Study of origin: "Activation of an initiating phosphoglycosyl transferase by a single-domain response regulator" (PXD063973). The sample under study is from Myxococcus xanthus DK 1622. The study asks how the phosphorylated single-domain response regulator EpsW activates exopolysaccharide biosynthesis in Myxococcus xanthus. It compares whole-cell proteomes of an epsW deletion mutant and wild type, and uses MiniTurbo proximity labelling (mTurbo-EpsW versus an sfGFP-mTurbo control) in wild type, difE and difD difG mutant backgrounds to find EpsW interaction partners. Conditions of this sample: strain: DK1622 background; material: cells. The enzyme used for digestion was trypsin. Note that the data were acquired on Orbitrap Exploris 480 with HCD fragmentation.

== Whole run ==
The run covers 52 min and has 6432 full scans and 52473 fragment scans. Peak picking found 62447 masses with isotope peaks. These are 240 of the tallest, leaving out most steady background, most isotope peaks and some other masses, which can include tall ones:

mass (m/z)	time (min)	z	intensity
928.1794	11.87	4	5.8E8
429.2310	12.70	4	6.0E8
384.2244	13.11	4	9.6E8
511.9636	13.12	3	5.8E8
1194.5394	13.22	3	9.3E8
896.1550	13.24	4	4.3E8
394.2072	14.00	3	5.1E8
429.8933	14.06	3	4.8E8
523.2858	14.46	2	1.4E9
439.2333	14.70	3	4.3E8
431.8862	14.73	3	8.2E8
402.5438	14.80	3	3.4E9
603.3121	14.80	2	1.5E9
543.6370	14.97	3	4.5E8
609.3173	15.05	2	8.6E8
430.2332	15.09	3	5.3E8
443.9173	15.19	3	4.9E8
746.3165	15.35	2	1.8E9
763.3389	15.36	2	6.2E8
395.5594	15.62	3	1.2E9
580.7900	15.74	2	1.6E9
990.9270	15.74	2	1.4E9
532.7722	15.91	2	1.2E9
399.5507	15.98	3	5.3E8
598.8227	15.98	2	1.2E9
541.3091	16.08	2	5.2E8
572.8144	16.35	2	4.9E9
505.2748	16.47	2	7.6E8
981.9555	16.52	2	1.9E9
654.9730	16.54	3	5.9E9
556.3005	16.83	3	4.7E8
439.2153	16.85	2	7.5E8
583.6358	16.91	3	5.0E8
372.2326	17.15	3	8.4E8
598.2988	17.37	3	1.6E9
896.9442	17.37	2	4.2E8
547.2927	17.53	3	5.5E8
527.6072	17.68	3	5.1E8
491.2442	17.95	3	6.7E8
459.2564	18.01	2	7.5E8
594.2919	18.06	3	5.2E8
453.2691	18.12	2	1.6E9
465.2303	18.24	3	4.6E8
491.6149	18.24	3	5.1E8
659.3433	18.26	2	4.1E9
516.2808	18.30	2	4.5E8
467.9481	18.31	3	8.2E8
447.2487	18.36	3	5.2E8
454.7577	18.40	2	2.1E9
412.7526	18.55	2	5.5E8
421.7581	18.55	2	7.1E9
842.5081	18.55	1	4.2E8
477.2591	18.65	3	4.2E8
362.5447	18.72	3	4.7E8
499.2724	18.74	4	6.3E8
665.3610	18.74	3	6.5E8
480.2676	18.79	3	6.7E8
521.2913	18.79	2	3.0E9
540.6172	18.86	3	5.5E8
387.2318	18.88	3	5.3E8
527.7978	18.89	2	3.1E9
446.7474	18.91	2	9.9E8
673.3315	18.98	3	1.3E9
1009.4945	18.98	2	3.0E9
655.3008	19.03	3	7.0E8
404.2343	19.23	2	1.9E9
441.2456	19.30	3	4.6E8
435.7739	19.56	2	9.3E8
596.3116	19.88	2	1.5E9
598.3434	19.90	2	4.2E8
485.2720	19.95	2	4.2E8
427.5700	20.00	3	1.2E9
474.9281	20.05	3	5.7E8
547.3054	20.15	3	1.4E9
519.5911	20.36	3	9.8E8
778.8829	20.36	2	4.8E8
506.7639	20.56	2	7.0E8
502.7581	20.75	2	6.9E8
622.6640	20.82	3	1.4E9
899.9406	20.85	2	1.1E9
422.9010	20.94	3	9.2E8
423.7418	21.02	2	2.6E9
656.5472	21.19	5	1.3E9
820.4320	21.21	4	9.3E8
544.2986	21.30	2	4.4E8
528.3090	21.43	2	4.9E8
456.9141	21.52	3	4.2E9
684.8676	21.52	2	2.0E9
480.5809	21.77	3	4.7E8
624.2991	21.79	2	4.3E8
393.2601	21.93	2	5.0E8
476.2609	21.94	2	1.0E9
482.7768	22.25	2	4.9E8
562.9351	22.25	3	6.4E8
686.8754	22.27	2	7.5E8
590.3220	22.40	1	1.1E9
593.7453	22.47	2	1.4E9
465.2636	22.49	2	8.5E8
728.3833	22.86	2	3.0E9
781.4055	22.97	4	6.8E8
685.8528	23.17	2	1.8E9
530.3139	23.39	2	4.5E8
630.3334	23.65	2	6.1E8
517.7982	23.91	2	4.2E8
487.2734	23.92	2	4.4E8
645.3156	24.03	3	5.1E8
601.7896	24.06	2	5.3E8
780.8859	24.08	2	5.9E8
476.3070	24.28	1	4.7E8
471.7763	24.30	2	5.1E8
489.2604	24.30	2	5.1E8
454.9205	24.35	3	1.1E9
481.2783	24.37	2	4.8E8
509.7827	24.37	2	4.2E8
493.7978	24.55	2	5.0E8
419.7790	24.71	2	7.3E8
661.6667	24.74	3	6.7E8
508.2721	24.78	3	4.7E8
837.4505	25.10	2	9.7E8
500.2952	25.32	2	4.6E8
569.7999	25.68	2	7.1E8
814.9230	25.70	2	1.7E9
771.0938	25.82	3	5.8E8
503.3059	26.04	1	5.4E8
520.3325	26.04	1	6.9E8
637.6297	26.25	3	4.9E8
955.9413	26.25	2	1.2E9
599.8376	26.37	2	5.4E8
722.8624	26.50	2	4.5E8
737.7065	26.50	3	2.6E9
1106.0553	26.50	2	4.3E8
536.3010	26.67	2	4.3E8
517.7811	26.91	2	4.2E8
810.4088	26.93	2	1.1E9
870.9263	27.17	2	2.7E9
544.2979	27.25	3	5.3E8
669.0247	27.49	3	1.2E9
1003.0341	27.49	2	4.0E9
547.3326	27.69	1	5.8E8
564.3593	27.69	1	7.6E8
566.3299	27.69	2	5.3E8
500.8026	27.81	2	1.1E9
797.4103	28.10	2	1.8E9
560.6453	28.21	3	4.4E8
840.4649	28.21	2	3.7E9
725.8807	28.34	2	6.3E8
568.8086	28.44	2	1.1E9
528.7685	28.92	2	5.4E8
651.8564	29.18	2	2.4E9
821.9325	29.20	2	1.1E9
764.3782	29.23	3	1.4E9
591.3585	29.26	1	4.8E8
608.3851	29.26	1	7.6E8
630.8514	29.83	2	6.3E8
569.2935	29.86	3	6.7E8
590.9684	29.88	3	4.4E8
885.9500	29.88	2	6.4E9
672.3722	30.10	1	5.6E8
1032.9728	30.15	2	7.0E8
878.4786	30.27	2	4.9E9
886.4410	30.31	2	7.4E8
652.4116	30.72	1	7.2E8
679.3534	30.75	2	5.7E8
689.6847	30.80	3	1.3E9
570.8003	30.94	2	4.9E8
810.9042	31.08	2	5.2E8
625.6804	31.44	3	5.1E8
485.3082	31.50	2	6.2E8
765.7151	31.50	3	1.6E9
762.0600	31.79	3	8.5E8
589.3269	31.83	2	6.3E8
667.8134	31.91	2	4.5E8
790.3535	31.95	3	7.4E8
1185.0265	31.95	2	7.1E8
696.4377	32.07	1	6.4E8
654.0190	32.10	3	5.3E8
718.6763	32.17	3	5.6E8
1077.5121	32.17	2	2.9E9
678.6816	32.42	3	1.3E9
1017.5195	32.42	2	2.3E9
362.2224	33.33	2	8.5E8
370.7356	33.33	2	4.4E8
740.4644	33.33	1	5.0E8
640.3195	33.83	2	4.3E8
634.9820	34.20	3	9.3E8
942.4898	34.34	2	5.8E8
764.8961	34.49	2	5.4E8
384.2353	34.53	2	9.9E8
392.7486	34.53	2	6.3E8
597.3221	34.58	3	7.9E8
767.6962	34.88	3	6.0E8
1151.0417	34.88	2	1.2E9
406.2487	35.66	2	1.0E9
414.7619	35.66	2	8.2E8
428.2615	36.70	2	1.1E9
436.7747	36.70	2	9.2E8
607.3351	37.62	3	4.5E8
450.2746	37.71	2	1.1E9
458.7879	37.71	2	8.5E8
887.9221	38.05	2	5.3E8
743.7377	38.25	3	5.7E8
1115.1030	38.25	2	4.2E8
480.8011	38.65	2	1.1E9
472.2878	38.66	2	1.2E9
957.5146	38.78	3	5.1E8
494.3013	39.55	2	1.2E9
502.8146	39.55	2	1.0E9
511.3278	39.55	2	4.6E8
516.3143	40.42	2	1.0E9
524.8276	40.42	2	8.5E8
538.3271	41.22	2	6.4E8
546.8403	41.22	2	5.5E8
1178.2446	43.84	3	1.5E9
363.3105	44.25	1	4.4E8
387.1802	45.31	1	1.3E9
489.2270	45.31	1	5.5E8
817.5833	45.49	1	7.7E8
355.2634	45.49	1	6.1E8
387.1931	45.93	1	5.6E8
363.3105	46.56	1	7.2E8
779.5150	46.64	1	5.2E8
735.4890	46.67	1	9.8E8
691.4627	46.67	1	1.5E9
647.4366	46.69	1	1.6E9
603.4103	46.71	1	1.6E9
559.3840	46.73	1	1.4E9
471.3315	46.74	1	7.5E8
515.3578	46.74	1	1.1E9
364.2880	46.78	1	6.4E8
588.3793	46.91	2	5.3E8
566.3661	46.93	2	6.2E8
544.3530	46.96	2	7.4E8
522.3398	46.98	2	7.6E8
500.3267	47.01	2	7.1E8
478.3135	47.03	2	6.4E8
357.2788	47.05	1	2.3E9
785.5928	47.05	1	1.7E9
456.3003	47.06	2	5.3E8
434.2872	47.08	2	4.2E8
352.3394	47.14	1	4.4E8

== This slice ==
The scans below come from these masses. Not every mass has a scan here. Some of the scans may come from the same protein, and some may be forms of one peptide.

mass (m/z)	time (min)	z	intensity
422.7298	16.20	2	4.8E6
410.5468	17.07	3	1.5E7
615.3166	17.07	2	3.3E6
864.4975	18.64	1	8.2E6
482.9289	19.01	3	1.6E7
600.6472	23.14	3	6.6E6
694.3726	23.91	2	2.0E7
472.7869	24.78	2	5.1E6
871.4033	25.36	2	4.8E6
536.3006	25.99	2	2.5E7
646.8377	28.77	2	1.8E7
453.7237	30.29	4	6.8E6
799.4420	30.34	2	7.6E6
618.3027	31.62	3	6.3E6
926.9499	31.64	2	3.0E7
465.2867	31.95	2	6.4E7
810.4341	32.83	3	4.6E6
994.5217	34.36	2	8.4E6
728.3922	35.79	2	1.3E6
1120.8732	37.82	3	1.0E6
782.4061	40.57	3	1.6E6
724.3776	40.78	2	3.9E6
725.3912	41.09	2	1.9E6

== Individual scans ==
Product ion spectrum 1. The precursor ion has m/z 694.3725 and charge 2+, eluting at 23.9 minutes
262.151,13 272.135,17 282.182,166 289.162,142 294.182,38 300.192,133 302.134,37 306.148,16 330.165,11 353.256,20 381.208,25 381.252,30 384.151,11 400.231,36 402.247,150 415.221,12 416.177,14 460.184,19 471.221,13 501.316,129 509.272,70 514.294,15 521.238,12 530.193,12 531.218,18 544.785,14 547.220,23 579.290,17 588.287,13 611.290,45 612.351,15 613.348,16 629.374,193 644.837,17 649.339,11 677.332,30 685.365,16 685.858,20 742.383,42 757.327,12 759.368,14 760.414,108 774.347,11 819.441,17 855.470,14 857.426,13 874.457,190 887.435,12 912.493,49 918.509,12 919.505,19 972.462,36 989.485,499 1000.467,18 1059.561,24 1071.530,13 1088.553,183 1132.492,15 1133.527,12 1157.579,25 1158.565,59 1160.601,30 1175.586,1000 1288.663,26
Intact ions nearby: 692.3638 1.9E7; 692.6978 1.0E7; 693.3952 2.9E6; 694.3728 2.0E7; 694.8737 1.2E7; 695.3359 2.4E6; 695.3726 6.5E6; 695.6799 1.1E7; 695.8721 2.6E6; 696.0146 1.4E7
Peptide matches: {"VISVDNMQVINR": "almost certain, 99%"}
Labelled peaks: 1175.586 (y10), 989.485 (y8), 629.374 (y5), 874.457 (y7), 1088.553 (y9), 282.182 (b3-H2O), 402.247 (y3), 289.162 (y2), 300.192 (b3), 501.316 (y4), 760.414 (y6), 1158.565 (y10-NH3), 302.134 (internal-SVD), 972.462 (y8-NH3), 381.252 (b4-H2O), 1288.663 (y11), 1157.579 (y10-H2O), 685.858 (p-NH3^2+), 460.184 (internal-VDNM), 272.135 (y2-NH3), 579.290 (y10-H2O^2+), 644.837 (y11^2+), 685.365 (p-H2O^2+), 612.351 (y5-NH3), 416.177 (internal-SVDN), 544.785 (y9^2+), 759.368 (b7), 857.426 (y7-NH3), 1071.530 (y9-NH3), 415.221 (internal-ISVD), 887.435 (b8)

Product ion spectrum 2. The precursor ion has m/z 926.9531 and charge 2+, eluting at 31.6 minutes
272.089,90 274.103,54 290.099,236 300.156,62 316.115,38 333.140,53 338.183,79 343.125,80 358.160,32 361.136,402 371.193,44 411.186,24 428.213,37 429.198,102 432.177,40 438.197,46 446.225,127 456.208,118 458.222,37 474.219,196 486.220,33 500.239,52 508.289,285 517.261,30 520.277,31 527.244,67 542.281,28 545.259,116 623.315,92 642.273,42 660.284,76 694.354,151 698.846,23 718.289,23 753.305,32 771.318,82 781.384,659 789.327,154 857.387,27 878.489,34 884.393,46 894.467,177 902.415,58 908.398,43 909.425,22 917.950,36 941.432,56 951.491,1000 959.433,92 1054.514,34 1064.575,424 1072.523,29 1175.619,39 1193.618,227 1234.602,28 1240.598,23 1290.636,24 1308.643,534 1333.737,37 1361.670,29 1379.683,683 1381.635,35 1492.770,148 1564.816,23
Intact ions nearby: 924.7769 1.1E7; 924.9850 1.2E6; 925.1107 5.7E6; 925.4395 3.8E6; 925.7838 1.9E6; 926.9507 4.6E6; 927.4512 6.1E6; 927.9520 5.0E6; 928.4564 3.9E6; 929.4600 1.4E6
Peptide matches: {"SSDALADELGISADGLYR": "almost certain, 99%"}
Labelled peaks: 951.491 (y9), 1379.683 (y13), 781.384 (y7), 1308.643 (y12), 1064.575 (y10), 361.136 (b4), 508.289 (y4), 290.099 (b3), 1193.618 (y11), 474.219 (b5), 894.467 (y8), 789.327 (b8), 694.354 (y6), 1492.770 (y14), 446.225 (a5), 456.208 (b5-H2O), 545.259 (b6), 429.198 (internal-LADE), 959.433 (b10), 623.315 (y5), 272.089 (b3-H2O), 771.318 (b8-H2O), 343.125 (b4-H2O), 338.183 (y2), 660.284 (b7), 527.244 (b6-H2O), 300.156 (internal-DAL), 902.415 (b9), 274.103 (internal-SDA), 333.140 (a4), 884.393 (b9-H2O), 371.193 (internal-DALA), 642.273 (b7-H2O), 316.115 (internal-ADE), 917.950 (p-H2O^2+), 1054.514 (b11-H2O), 358.160 (internal-DEL), 517.261 (a6), 1072.523 (b11), 1361.670 (y13-H2O), 1290.636 (y12-H2O)

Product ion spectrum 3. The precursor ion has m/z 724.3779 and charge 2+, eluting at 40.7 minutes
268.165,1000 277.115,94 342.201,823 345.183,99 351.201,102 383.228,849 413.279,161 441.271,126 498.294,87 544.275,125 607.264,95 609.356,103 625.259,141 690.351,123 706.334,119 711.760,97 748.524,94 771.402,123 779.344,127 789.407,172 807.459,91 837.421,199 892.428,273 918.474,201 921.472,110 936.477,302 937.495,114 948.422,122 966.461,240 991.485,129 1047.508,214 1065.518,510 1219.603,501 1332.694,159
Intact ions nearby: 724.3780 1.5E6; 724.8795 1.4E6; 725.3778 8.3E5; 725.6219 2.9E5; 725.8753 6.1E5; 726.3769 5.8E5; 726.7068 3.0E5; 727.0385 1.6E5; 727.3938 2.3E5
Peptide matches: {"VELVGGSFFEPGLP": "almost certain, 99%"}
Labelled peaks: 268.165 (y3-H2O), 383.228 (y4), 342.201 (b3), 1065.518 (b10), 1219.603 (b12), 936.477 (b9), 1047.508 (b10-H2O), 918.474 (b9-H2O), 789.407 (b8), 1332.694 (b13), 441.271 (b4), 771.402 (b8-H2O), 498.294 (b5)

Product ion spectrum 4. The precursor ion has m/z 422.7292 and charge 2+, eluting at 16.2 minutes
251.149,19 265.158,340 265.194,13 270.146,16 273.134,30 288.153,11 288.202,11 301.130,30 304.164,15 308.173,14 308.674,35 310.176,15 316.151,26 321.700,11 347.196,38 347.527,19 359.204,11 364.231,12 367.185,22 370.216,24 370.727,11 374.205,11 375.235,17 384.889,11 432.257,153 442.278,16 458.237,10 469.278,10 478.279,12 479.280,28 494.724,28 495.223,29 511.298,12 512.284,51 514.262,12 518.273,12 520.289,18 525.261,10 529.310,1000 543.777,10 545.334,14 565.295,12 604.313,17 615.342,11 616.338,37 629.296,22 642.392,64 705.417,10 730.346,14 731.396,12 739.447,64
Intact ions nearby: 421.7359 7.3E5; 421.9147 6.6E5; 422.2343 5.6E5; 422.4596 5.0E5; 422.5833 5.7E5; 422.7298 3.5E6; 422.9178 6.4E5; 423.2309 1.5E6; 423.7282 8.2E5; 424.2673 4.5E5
Peptide matches: {"SDIPGSLR": "almost certain, 99%"}
Labelled peaks: 529.310 (y5), 265.158 (y5^2+), 432.257 (y4), 642.392 (y6), 512.284 (y5-NH3), 316.151 (b3), 375.235 (y3), 511.298 (y5-H2O), 321.700 (y6^2+), 288.153 (a3), 288.202 (y2)

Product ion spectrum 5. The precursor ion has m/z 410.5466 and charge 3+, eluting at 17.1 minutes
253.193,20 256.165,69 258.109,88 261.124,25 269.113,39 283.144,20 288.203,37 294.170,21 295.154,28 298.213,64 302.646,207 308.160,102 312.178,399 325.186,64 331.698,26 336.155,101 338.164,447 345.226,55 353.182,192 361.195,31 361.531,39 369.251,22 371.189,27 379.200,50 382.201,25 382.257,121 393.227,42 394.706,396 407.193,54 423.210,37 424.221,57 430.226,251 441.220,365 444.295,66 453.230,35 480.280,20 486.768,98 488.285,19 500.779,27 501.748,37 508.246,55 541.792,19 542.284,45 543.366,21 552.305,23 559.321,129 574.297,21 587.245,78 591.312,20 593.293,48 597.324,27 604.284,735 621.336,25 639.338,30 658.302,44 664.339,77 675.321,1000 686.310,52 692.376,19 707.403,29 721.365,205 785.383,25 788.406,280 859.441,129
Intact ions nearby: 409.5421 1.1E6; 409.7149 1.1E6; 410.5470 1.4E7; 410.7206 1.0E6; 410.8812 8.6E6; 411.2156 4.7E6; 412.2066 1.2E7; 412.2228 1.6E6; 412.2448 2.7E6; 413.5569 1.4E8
Peptide matches: {"EQLALAYEHR": "almost certain, 99%"}
Labelled peaks: 675.321 (y5), 604.284 (y4), 338.164 (y5^2+), 312.178 (y2), 394.706 (y6^2+), 441.220 (y3), 788.406 (y6), 430.226 (y7^2+), 302.646 (y4^2+), 353.182 (b3-H2O), 859.441 (y7), 486.768 (y8^2+), 258.109 (b2), 256.165 (internal-ALA), 298.213 (internal-LAL), 424.221 (b4-H2O), 542.284 (y9-NH3^2+), 423.210 (y3-H2O), 295.154 (y2-NH3), 371.189 (b3), 369.251 (internal-LALA), 294.170 (y2-H2O), 541.792 (y9-H2O^2+)

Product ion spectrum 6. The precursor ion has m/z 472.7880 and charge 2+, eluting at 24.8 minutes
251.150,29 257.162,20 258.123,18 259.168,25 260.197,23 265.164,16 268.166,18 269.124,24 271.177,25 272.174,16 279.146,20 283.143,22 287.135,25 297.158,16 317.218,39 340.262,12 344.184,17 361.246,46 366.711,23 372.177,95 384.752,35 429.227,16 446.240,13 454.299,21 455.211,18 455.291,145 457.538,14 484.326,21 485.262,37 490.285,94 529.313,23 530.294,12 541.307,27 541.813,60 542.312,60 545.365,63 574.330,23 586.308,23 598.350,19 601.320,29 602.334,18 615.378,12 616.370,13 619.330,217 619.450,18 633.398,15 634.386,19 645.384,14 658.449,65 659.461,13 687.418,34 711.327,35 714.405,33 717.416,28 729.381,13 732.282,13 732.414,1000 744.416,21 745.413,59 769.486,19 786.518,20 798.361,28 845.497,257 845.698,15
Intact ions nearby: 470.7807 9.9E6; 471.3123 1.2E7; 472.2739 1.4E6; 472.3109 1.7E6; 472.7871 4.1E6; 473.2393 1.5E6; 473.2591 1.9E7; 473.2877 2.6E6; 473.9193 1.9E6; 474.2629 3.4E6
Peptide matches: {"VLLEELTK": "almost certain, 99%"}
Labelled peaks: 732.414 (y6), 845.497 (y7), 619.330 (y5), 455.291 (b4), 372.177 (internal-LEE), 490.285 (y4), 361.246 (y3), 485.262 (internal-LLEE), 714.405 (y6-H2O), 601.320 (y5-H2O), 366.711 (y6^2+), 344.184 (internal-ELT)

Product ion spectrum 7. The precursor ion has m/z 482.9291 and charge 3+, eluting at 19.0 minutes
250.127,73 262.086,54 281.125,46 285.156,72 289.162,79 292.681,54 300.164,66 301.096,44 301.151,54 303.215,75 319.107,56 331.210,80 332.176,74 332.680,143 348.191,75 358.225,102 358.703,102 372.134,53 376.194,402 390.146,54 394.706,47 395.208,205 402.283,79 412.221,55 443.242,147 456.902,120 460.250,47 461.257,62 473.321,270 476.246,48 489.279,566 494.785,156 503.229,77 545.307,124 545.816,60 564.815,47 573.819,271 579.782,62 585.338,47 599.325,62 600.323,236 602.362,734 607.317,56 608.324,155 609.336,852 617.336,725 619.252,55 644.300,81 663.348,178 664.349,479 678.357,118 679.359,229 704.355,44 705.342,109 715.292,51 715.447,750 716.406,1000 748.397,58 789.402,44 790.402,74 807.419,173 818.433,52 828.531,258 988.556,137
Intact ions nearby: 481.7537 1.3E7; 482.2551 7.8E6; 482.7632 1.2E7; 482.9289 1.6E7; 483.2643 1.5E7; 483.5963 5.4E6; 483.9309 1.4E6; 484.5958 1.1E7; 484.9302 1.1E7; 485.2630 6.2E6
Peptide matches: {"TQAGTC(+57.02)IIEAVKR": "almost certain, 99%"}
Labelled peaks: 609.336 (y11^2+), 715.447 (y6), 602.362 (y5), 573.819 (y10^2+), 473.321 (y4), 828.531 (y7), 494.785 (y8^2+), 988.556 (y8), 545.307 (y9^2+), 358.225 (y6^2+), 402.283 (y3), 303.215 (y2), 319.107 (internal-GTC(+57.02)), 619.252 (b6), 390.146 (internal-AGTC(+57.02)), 262.086 (internal-TC(+57.02)), 292.681 (y5-H2O^2+), 301.151 (b3), 564.815 (y10-H2O^2+), 585.338 (y5-NH3), 301.096 (internal-GTC(+57.02)-H2O)

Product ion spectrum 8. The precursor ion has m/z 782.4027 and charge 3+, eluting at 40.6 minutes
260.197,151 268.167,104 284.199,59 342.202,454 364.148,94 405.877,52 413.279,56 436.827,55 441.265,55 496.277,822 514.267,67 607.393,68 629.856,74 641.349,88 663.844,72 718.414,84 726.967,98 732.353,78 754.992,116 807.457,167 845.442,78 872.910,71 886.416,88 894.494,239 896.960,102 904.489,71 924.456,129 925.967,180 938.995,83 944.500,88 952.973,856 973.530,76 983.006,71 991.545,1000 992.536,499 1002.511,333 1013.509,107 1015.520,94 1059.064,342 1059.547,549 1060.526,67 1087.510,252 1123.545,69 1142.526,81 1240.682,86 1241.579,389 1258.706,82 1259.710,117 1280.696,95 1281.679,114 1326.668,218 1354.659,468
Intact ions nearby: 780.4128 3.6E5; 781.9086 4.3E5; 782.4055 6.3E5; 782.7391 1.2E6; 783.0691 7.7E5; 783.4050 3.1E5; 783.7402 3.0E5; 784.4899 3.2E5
Peptide matches: {"VELVGGSFFEPGLPSAEAYLLK + a sodium ion in place of a proton (+21.982 Da) (site open)": "highly likely, 90%"}
Labelled peaks: 991.545 (y9), 952.973 (y18^2+), 496.277 (y9^2+), 1354.659 (b13), 342.202 (b3), 1241.579 (b12), 1059.064 (y20^2+), 1002.511 (y19^2+), 1087.510 (b10), 894.494 (y8), 1326.668 (a13), 807.457 (y7), 260.197 (y2), 924.456 (y17^2+), 1259.710 (y12 isotope), 268.167 (internal-PGL), 364.148 (internal-EAY), 1240.682 (y12-H2O), 718.414 (y6-H2O), 1258.706 (y12), 973.530 (y9-H2O), 629.856 (y12^2+), 413.279 (a4), 441.265 (b4)

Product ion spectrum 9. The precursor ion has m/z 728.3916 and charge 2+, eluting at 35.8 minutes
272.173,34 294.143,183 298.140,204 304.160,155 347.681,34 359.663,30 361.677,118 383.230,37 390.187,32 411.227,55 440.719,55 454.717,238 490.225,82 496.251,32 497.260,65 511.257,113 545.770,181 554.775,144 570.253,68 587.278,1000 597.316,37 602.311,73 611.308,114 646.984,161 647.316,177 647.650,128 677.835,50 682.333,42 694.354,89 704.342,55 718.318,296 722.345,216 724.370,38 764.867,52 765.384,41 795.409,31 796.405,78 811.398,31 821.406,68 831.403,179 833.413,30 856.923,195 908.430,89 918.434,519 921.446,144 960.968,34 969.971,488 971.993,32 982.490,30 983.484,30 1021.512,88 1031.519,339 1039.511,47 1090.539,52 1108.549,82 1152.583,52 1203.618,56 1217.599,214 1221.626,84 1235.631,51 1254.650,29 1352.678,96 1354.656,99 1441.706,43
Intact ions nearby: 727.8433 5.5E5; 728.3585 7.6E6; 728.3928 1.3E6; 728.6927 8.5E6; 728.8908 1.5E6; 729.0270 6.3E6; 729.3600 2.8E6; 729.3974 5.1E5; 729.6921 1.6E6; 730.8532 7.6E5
Peptide matches: {"FQNVHGIWGLTLA": "about even, 50%"}
Labelled peaks: 511.257 (b9-H2O^2+), 1021.512 (b9-H2O), 796.405 (b7), 1152.583 (b10), 1235.631 (b11-H2O), 1039.511 (b9), 982.490 (b8)

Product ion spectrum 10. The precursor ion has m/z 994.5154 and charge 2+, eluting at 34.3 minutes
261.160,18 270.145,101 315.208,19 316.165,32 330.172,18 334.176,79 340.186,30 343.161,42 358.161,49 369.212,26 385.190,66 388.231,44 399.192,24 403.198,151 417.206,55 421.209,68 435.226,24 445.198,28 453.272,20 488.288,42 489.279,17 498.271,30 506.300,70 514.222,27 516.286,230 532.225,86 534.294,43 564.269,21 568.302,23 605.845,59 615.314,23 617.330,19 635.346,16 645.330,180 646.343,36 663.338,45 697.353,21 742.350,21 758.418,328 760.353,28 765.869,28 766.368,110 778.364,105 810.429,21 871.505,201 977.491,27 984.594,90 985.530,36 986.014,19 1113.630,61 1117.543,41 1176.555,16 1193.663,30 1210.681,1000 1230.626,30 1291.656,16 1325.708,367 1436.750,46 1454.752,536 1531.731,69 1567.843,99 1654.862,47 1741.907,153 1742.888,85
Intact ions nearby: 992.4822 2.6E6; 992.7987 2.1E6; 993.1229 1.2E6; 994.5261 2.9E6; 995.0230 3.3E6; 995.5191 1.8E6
Peptide matches: unknown

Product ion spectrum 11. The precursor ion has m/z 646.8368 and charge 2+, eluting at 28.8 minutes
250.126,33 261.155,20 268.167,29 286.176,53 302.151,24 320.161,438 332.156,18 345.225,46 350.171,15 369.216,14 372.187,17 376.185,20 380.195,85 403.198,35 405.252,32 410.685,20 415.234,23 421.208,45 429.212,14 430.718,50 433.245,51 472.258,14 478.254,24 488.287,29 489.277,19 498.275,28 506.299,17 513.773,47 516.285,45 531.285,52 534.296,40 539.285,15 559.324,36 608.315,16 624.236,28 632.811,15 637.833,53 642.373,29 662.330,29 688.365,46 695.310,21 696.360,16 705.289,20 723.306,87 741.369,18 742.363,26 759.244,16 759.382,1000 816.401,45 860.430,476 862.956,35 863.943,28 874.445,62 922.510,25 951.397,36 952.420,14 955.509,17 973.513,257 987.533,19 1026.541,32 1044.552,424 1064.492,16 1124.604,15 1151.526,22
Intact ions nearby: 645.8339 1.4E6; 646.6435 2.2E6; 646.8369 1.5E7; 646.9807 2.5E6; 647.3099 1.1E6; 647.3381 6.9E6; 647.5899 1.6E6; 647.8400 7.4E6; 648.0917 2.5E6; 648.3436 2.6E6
Peptide matches: {"TFALTPMGEGLR": "almost certain, 99%"}
Labelled peaks: 759.382 (y7), 860.430 (y8), 320.161 (b3), 1044.552 (y10), 973.513 (y9), 380.195 (y7^2+), 286.176 (internal-ALT), 637.833 (p-H2O^2+), 531.285 (y5), 433.245 (b4), 430.718 (y8^2+), 513.773 (y10-H2O^2+), 345.225 (y3), 516.285 (b5-H2O), 534.296 (b5), 405.252 (a4), 1026.541 (y10-H2O), 268.167 (internal-ALT-H2O), 662.330 (y6), 742.363 (y7-NH3), 478.254 (y9-H2O^2+), 302.151 (b3-H2O), 415.234 (b4-H2O), 741.369 (y7-H2O), 506.299 (a5), 955.509 (y9-H2O)
Likely also present: EHGEGGGVPMIWEAVQNK (3+, m/z 646.64): 261.155 (y2), 488.287 (y4), 559.324 (y5), 624.236 (b7), 688.365 (y6), 723.306 (b8), 874.445 (y7), 951.397 (b10), 987.533 (y8)

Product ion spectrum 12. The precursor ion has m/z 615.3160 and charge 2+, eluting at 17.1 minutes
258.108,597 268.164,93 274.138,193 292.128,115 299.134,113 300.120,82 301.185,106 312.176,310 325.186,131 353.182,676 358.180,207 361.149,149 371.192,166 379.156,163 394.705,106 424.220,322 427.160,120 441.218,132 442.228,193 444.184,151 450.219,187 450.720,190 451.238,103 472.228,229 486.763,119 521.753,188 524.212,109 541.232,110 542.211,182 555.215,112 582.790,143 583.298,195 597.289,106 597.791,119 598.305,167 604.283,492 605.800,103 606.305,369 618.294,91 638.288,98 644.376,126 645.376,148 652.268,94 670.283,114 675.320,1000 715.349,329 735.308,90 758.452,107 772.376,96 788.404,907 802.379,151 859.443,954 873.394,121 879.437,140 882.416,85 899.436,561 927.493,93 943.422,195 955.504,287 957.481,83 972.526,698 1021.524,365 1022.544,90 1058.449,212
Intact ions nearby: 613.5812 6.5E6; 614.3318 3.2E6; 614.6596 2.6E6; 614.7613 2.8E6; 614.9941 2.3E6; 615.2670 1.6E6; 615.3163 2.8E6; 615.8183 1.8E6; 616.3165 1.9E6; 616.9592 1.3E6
Same neutral mass as scan 5, at another charge and at about the same time. The peaks in common include that scan's y2, y3, y4, y5, y6, y6^2+, y7 and y8^2+.
Peptide matches: {"EQLALAYEHR": "almost certain, 99%"}
Labelled peaks: 675.320 (y5), 859.443 (y7), 788.404 (y6), 972.526 (y8), 353.182 (b3-H2O), 258.108 (b2), 604.283 (y4), 606.305 (p-H2O^2+), 424.220 (b4-H2O), 312.176 (y2), 955.504 (y8-NH3), 442.228 (b4), 371.192 (b3), 441.218 (y3), 486.763 (y8^2+), 394.705 (y6^2+)

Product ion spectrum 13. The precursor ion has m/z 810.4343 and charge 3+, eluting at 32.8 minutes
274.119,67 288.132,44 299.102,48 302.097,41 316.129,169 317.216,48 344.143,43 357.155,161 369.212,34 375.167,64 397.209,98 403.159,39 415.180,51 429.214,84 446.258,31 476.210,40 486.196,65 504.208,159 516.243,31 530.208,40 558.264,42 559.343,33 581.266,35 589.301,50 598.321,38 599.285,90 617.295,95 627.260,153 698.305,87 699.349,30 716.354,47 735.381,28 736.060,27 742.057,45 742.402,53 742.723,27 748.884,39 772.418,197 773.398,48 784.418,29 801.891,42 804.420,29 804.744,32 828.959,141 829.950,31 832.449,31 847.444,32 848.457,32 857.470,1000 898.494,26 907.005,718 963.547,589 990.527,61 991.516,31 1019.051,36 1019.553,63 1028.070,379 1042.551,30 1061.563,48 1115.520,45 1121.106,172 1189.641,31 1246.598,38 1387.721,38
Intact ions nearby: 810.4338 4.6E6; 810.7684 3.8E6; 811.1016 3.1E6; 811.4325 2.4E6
Peptide matches: {"TSWELVGIRPTQAGTC(+57.02)IIEAVK": "almost certain, 99%"}
Labelled peaks: 857.470 (y16^2+), 907.005 (y17^2+), 963.547 (y18^2+), 1028.070 (y19^2+), 772.418 (y14^2+), 1121.106 (y20^2+), 316.129 (internal-WE), 357.155 (b3-H2O), 504.208 (b4), 828.959 (y15^2+), 617.295 (b5), 599.285 (b5-H2O), 429.214 (internal-WEL), 274.119 (internal-SW), 486.196 (b4-H2O), 375.167 (b3), 1019.553 (y19-NH3^2+), 990.527 (y9), 589.301 (a5), 1061.563 (y10), 317.216 (y3), 716.354 (b6), 288.132 (internal-WE-CO), 476.210 (a4), 403.159 (internal-SWE), 748.884 (b14^2+), 1387.721 (y13), 1019.051 (y19-H2O^2+), 559.343 (y5), 848.457 (y16-H2O^2+), 804.744 (p-NH3^3+), 516.243 (internal-SWEL), 446.258 (y4), 1189.641 (y11), 832.449 (y7), 1042.551 (b9), 804.420 (p-H2O^3+), 898.494 (y17-NH3^2+)

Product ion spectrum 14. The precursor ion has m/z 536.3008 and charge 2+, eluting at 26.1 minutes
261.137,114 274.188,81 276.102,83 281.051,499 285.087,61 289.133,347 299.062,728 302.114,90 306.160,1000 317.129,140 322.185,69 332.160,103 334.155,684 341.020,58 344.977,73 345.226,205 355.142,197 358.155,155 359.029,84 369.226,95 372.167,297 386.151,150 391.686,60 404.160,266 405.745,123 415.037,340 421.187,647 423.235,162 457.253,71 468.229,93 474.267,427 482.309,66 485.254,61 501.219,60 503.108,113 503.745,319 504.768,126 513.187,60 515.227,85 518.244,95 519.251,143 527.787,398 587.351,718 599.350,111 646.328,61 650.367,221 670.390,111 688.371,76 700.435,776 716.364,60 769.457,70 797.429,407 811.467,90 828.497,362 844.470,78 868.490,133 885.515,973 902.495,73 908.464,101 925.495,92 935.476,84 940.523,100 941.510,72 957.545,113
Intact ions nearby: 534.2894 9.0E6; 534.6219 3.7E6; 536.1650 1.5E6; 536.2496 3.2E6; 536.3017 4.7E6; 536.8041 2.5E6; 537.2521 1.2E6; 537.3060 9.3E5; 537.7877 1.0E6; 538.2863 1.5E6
Peptide matches: {"WGQLIEAVR": "almost certain, 99%"}
Labelled peaks: 885.515 (y8), 700.435 (y6), 587.351 (y5), 474.267 (y4), 527.787 (p-NH3^2+), 828.497 (y7), 372.167 (b3), 345.226 (y3), 355.142 (b3-NH3), 868.490 (y8-NH3), 405.745 (y7-H2O^2+), 468.229 (b4-NH3), 811.467 (y7-NH3), 274.188 (y2), 457.253 (a4), 485.254 (b4)

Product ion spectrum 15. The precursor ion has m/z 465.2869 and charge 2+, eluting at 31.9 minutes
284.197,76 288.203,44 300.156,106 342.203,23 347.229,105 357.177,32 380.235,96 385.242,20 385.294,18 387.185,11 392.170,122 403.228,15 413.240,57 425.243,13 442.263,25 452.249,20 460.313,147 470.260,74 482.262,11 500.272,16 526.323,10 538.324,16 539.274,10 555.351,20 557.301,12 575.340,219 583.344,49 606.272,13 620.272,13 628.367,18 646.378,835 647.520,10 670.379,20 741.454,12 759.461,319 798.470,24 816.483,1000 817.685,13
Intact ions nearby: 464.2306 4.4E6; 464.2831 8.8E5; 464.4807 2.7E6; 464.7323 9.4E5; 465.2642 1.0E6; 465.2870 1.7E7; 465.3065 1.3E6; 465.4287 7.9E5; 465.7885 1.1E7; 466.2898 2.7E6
Peptide matches: {"LGIADLLSK": "almost certain, 99%"}
Labelled peaks: 816.483 (y8), 646.378 (y6), 759.461 (y7), 575.340 (y5), 460.313 (y4), 300.156 (internal-IAD), 347.229 (y3), 380.235 (y7^2+), 284.197 (b3), 470.260 (b5), 413.240 (internal-IADL), 583.344 (b6), 357.177 (internal-GIAD), 442.263 (a5), 798.470 (y8-H2O), 342.203 (internal-DLL), 555.351 (a6), 452.249 (b5-H2O), 628.367 (y6-H2O), 741.454 (y7-H2O)

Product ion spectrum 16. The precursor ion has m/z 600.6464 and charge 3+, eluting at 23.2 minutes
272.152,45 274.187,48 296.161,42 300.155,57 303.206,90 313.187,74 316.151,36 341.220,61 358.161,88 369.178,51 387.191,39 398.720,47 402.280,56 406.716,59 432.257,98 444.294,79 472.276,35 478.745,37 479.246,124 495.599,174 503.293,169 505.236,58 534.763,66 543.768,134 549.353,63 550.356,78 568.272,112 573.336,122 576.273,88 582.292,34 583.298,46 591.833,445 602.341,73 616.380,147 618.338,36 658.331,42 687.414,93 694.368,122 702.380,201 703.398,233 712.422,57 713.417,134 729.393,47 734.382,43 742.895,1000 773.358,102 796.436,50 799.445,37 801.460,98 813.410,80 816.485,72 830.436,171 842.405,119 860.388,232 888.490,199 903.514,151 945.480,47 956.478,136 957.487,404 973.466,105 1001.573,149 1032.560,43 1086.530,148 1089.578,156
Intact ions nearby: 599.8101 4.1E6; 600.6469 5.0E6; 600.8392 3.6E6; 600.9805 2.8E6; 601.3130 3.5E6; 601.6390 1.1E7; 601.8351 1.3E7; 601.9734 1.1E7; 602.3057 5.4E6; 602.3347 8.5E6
Peptide matches: {"SDIPGSLRDVAIAQSDR": "highly likely, 90%"}
Labelled peaks: 742.895 (y14^2+), 495.599 (y14^3+), 956.478 (y9-H2O), 694.368 (y13^2+), 576.273 (y5), 813.410 (b16^2+), 313.187 (internal-IAQ), 505.236 (y4), 734.382 (y14-NH3^2+), 478.745 (y9-H2O^2+), 316.151 (b3)
Likely also present: RVTWDDSLQEEAVVR (3+, m/z 601.64): 274.187 (y2), 444.294 (y4), 573.336 (y5), 658.331 (b5), 702.380 (y6), 773.358 (b6), 830.436 (y7), 860.388 (b7)

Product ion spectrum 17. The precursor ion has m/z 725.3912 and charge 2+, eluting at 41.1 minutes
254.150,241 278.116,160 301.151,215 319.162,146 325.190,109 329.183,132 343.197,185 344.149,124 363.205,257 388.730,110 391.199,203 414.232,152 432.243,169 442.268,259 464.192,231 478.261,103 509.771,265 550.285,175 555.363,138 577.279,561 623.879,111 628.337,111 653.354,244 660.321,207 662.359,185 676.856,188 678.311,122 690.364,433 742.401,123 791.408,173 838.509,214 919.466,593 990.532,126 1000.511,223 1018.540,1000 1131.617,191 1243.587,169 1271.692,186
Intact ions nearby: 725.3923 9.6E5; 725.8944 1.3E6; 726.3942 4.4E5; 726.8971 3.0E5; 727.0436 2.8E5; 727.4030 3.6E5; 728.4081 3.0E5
Peptide matches: {"IGGYWLTQVIGTAA": "almost certain, 99%"}
Labelled peaks: 1018.540 (b9), 919.466 (b8), 577.279 (b5), 690.364 (b6), 442.268 (internal-LTQV), 363.205 (a4), 464.192 (internal-GGYW), 301.151 (y4-H2O), 391.199 (b4), 1131.617 (b10), 1271.692 (b12-H2O), 343.197 (internal-LTQ), 791.408 (b7), 432.243 (y5), 278.116 (internal-GGY), 414.232 (y5-H2O), 319.162 (y4), 329.183 (internal-TQV), 325.190 (internal-LTQ-H2O)

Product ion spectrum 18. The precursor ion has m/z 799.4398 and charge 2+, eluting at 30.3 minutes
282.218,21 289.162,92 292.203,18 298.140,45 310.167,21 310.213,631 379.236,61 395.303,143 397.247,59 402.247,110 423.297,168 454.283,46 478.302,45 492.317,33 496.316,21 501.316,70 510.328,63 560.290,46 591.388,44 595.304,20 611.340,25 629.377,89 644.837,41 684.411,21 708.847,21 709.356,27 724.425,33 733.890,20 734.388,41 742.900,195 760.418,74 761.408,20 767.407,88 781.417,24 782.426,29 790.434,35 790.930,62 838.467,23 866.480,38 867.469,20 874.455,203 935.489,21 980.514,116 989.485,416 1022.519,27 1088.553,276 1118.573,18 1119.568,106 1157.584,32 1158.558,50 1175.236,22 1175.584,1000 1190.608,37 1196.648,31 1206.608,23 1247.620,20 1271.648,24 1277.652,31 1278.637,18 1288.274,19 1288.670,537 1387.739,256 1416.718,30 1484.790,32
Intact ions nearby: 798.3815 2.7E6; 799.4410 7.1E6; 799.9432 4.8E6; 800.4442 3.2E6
Compared with scan 1, this peptide measures about 210.13 Da heavier. The peaks in common include that scan's y5, y6, y7, y8, y9, y10, y11 and y11^2+. Moved by the same mass: that scan's b3 to 510.328 (b5 here).
Peptide matches: {"LPVISVDNMQVINR": "almost certain, 99%"}
Labelled peaks: 1175.584 (y10), 310.213 (b3), 1288.670 (y11), 989.485 (y8), 1088.553 (y9), 1387.739 (y12), 874.455 (y7), 742.900 (y13^2+), 423.297 (b4), 395.303 (a4), 402.247 (y3), 289.162 (y2), 629.377 (y5), 760.418 (y6), 501.316 (y4), 510.328 (b5), 790.930 (p-NH3^2+), 397.247 (internal-PVIS), 1158.558 (y10-NH3), 591.388 (b6-H2O), 734.388 (y13-NH3^2+), 644.837 (y11^2+), 790.434 (p-H2O^2+), 724.425 (b7), 492.317 (b5-H2O), 1484.790 (y13), 1157.584 (y10-H2O), 611.340 (internal-PVISVD), 1271.648 (y11-NH3), 838.467 (b8), 282.218 (a3), 496.316 (internal-PVISV), 733.890 (y13-H2O^2+), 292.203 (b3-H2O)
Likely also present: RSPLPSEVNPEAPSGLDQLFDK (3+, m/z 799.40): 767.407 (b7), 935.489 (y8), 980.514 (b9), 1022.519 (y9), 1119.568 (y10), 1190.608 (y11), 1206.608 (b11), 1277.652 (b12)

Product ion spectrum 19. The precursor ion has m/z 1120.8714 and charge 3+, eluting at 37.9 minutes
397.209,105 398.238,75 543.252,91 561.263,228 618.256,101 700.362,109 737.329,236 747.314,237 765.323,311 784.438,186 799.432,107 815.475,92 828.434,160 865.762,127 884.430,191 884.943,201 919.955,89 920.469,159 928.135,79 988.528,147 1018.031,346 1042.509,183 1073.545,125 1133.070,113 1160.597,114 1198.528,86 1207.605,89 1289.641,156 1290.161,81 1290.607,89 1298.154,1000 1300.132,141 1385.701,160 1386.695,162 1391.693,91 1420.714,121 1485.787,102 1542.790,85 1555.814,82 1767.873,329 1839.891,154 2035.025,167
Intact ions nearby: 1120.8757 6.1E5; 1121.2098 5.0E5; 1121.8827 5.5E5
Peptide matches: {"FESGTGWPSFTQPVAPDAVTEIQDVSHGMIR as its M+1 isotope": "highly likely, 90%"}
Labelled peaks: 1298.154 (y24^2+), 1018.031 (y19^2+), 1767.873 (y16), 765.323 (b7), 747.314 (b7-H2O), 737.329 (a7), 884.430 (y16^2+), 1042.509 (y9), 2035.025 (y19), 1386.695 (y12 isotope), 1385.701 (y12), 1289.641 (y24-NH3^2+), 1073.545 (y20-NH3^2+), 700.362 (y6), 799.432 (y7), 919.955 (y17^2+), 1555.814 (y14)

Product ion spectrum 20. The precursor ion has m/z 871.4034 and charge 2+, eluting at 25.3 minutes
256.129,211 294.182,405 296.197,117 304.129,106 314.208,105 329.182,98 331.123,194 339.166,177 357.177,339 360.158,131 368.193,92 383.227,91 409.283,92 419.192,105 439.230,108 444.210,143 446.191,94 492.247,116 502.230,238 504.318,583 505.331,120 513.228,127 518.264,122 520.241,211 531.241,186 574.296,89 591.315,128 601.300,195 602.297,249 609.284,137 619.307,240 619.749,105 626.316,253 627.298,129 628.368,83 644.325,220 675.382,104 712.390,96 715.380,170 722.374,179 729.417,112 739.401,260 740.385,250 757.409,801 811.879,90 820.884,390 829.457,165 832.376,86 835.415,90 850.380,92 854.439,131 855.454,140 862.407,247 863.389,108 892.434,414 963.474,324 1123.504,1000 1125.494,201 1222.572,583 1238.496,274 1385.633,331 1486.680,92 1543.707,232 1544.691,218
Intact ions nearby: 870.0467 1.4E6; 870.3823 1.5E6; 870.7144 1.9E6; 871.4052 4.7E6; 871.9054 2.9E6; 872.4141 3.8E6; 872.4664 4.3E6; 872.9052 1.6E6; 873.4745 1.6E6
Peptide matches: {"TPGTYVC(+57.02)AGC(+57.02)GNPLFK": "almost certain, 99%"}
Labelled peaks: 1123.504 (y10), 1222.572 (y11), 504.318 (y4), 892.434 (y8), 294.182 (y2), 820.884 (y15^2+), 357.177 (b4), 1385.633 (y12), 963.474 (y9), 1238.496 (b12), 862.407 (p-H2O^2+), 619.307 (b6), 502.230 (b5-H2O), 1543.707 (y14), 256.129 (b3), 520.241 (b5), 601.300 (b6-H2O), 339.166 (b4-H2O), 591.315 (a6), 518.264 (internal-PGTYV), 492.247 (a5), 419.192 (internal-PGTY), 675.382 (y6), 329.182 (a4), 850.380 (b8), 1486.680 (y13), 811.879 (y15-H2O^2+), 835.415 (y7)

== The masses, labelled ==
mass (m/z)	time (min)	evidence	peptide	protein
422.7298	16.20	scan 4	SDIPGSLR	O-methyltransferase family protein (Q1DA06)
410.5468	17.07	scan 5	EQLALAYEHR	Teichoic acid biosynthesis protein (Q1DCG2)
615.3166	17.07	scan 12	EQLALAYEHR	Teichoic acid biosynthesis protein (Q1DCG2)
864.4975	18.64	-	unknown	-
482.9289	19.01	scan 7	TQAGTC(+57.02)IIEAVKR	O-methyltransferase family protein (Q1DA06)
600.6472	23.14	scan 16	SDIPGSLRDVAIAQSDR	O-methyltransferase family protein (Q1DA06)
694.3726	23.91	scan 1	VISVDNMQVINR	Teichoic acid biosynthesis protein (Q1DCG2)
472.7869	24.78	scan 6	VLLEELTK	Teichoic acid biosynthesis protein (Q1DCG2)
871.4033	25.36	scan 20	TPGTYVC(+57.02)AGC(+57.02)GNPLFK	msrB
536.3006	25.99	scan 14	WGQLIEAVR	O-methyltransferase family protein (Q1DA06)
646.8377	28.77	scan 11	TFALTPMGEGLR	O-methyltransferase family protein (Q1DA06)
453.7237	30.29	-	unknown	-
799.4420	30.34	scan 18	LPVISVDNMQVINR	Teichoic acid biosynthesis protein (Q1DCG2)
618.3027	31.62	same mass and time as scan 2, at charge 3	SSDALADELGISADGLYR	O-methyltransferase family protein (Q1DA06)
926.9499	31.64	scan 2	SSDALADELGISADGLYR	O-methyltransferase family protein (Q1DA06)
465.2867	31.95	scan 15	LGIADLLSK	O-methyltransferase family protein (Q1DA06)
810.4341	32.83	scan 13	TSWELVGIRPTQAGTC(+57.02)IIEAVK	O-methyltransferase family protein (Q1DA06)
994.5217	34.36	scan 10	unknown	-
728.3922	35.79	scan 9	FQNVHGIWGLTLA (only a guess)	Teichoic acid biosynthesis protein (Q1DCG2), if the peptide is right
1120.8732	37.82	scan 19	FESGTGWPSFTQPVAPDAVTEIQDVSHGMIR as its M+1 isotope	msrB
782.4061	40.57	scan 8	VELVGGSFFEPGLPSAEAYLLK, carrying a sodium ion in place of a proton (+21.982 Da) at an undetermined site	O-methyltransferase family protein (Q1DA06)
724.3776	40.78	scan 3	VELVGGSFFEPGLP	O-methyltransferase family protein (Q1DA06)
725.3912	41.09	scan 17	IGGYWLTQVIGTAA	O-methyltransferase family protein (Q1DA06)

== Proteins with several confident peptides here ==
- Scans 1, 5, 6, 12 and 18: 4 peptides of Teichoic acid biosynthesis protein (MXAN_1404, Q1DCG2). These scans cover residues 20-27, 118-131 and 346-355 of its 365 residues. Scan 9 may belong here too.
- Scans 2, 3, 4, 7, 8, 11, 13, 14, 15, 16 and 17: 11 peptides of O-methyltransferase family protein (MXAN_2296, Q1DA06). These scans cover residues 19-32, 34-42, 46-63, 81-109, 115-123, 226-247 and 319-341 of its 341 residues.
- Scans 19 and 20: 2 peptides of Peptide methionine sulfoxide reductase MsrB (msrB, Q1D9V3). These scans cover residues 42-57 and 62-92 of its 140 residues.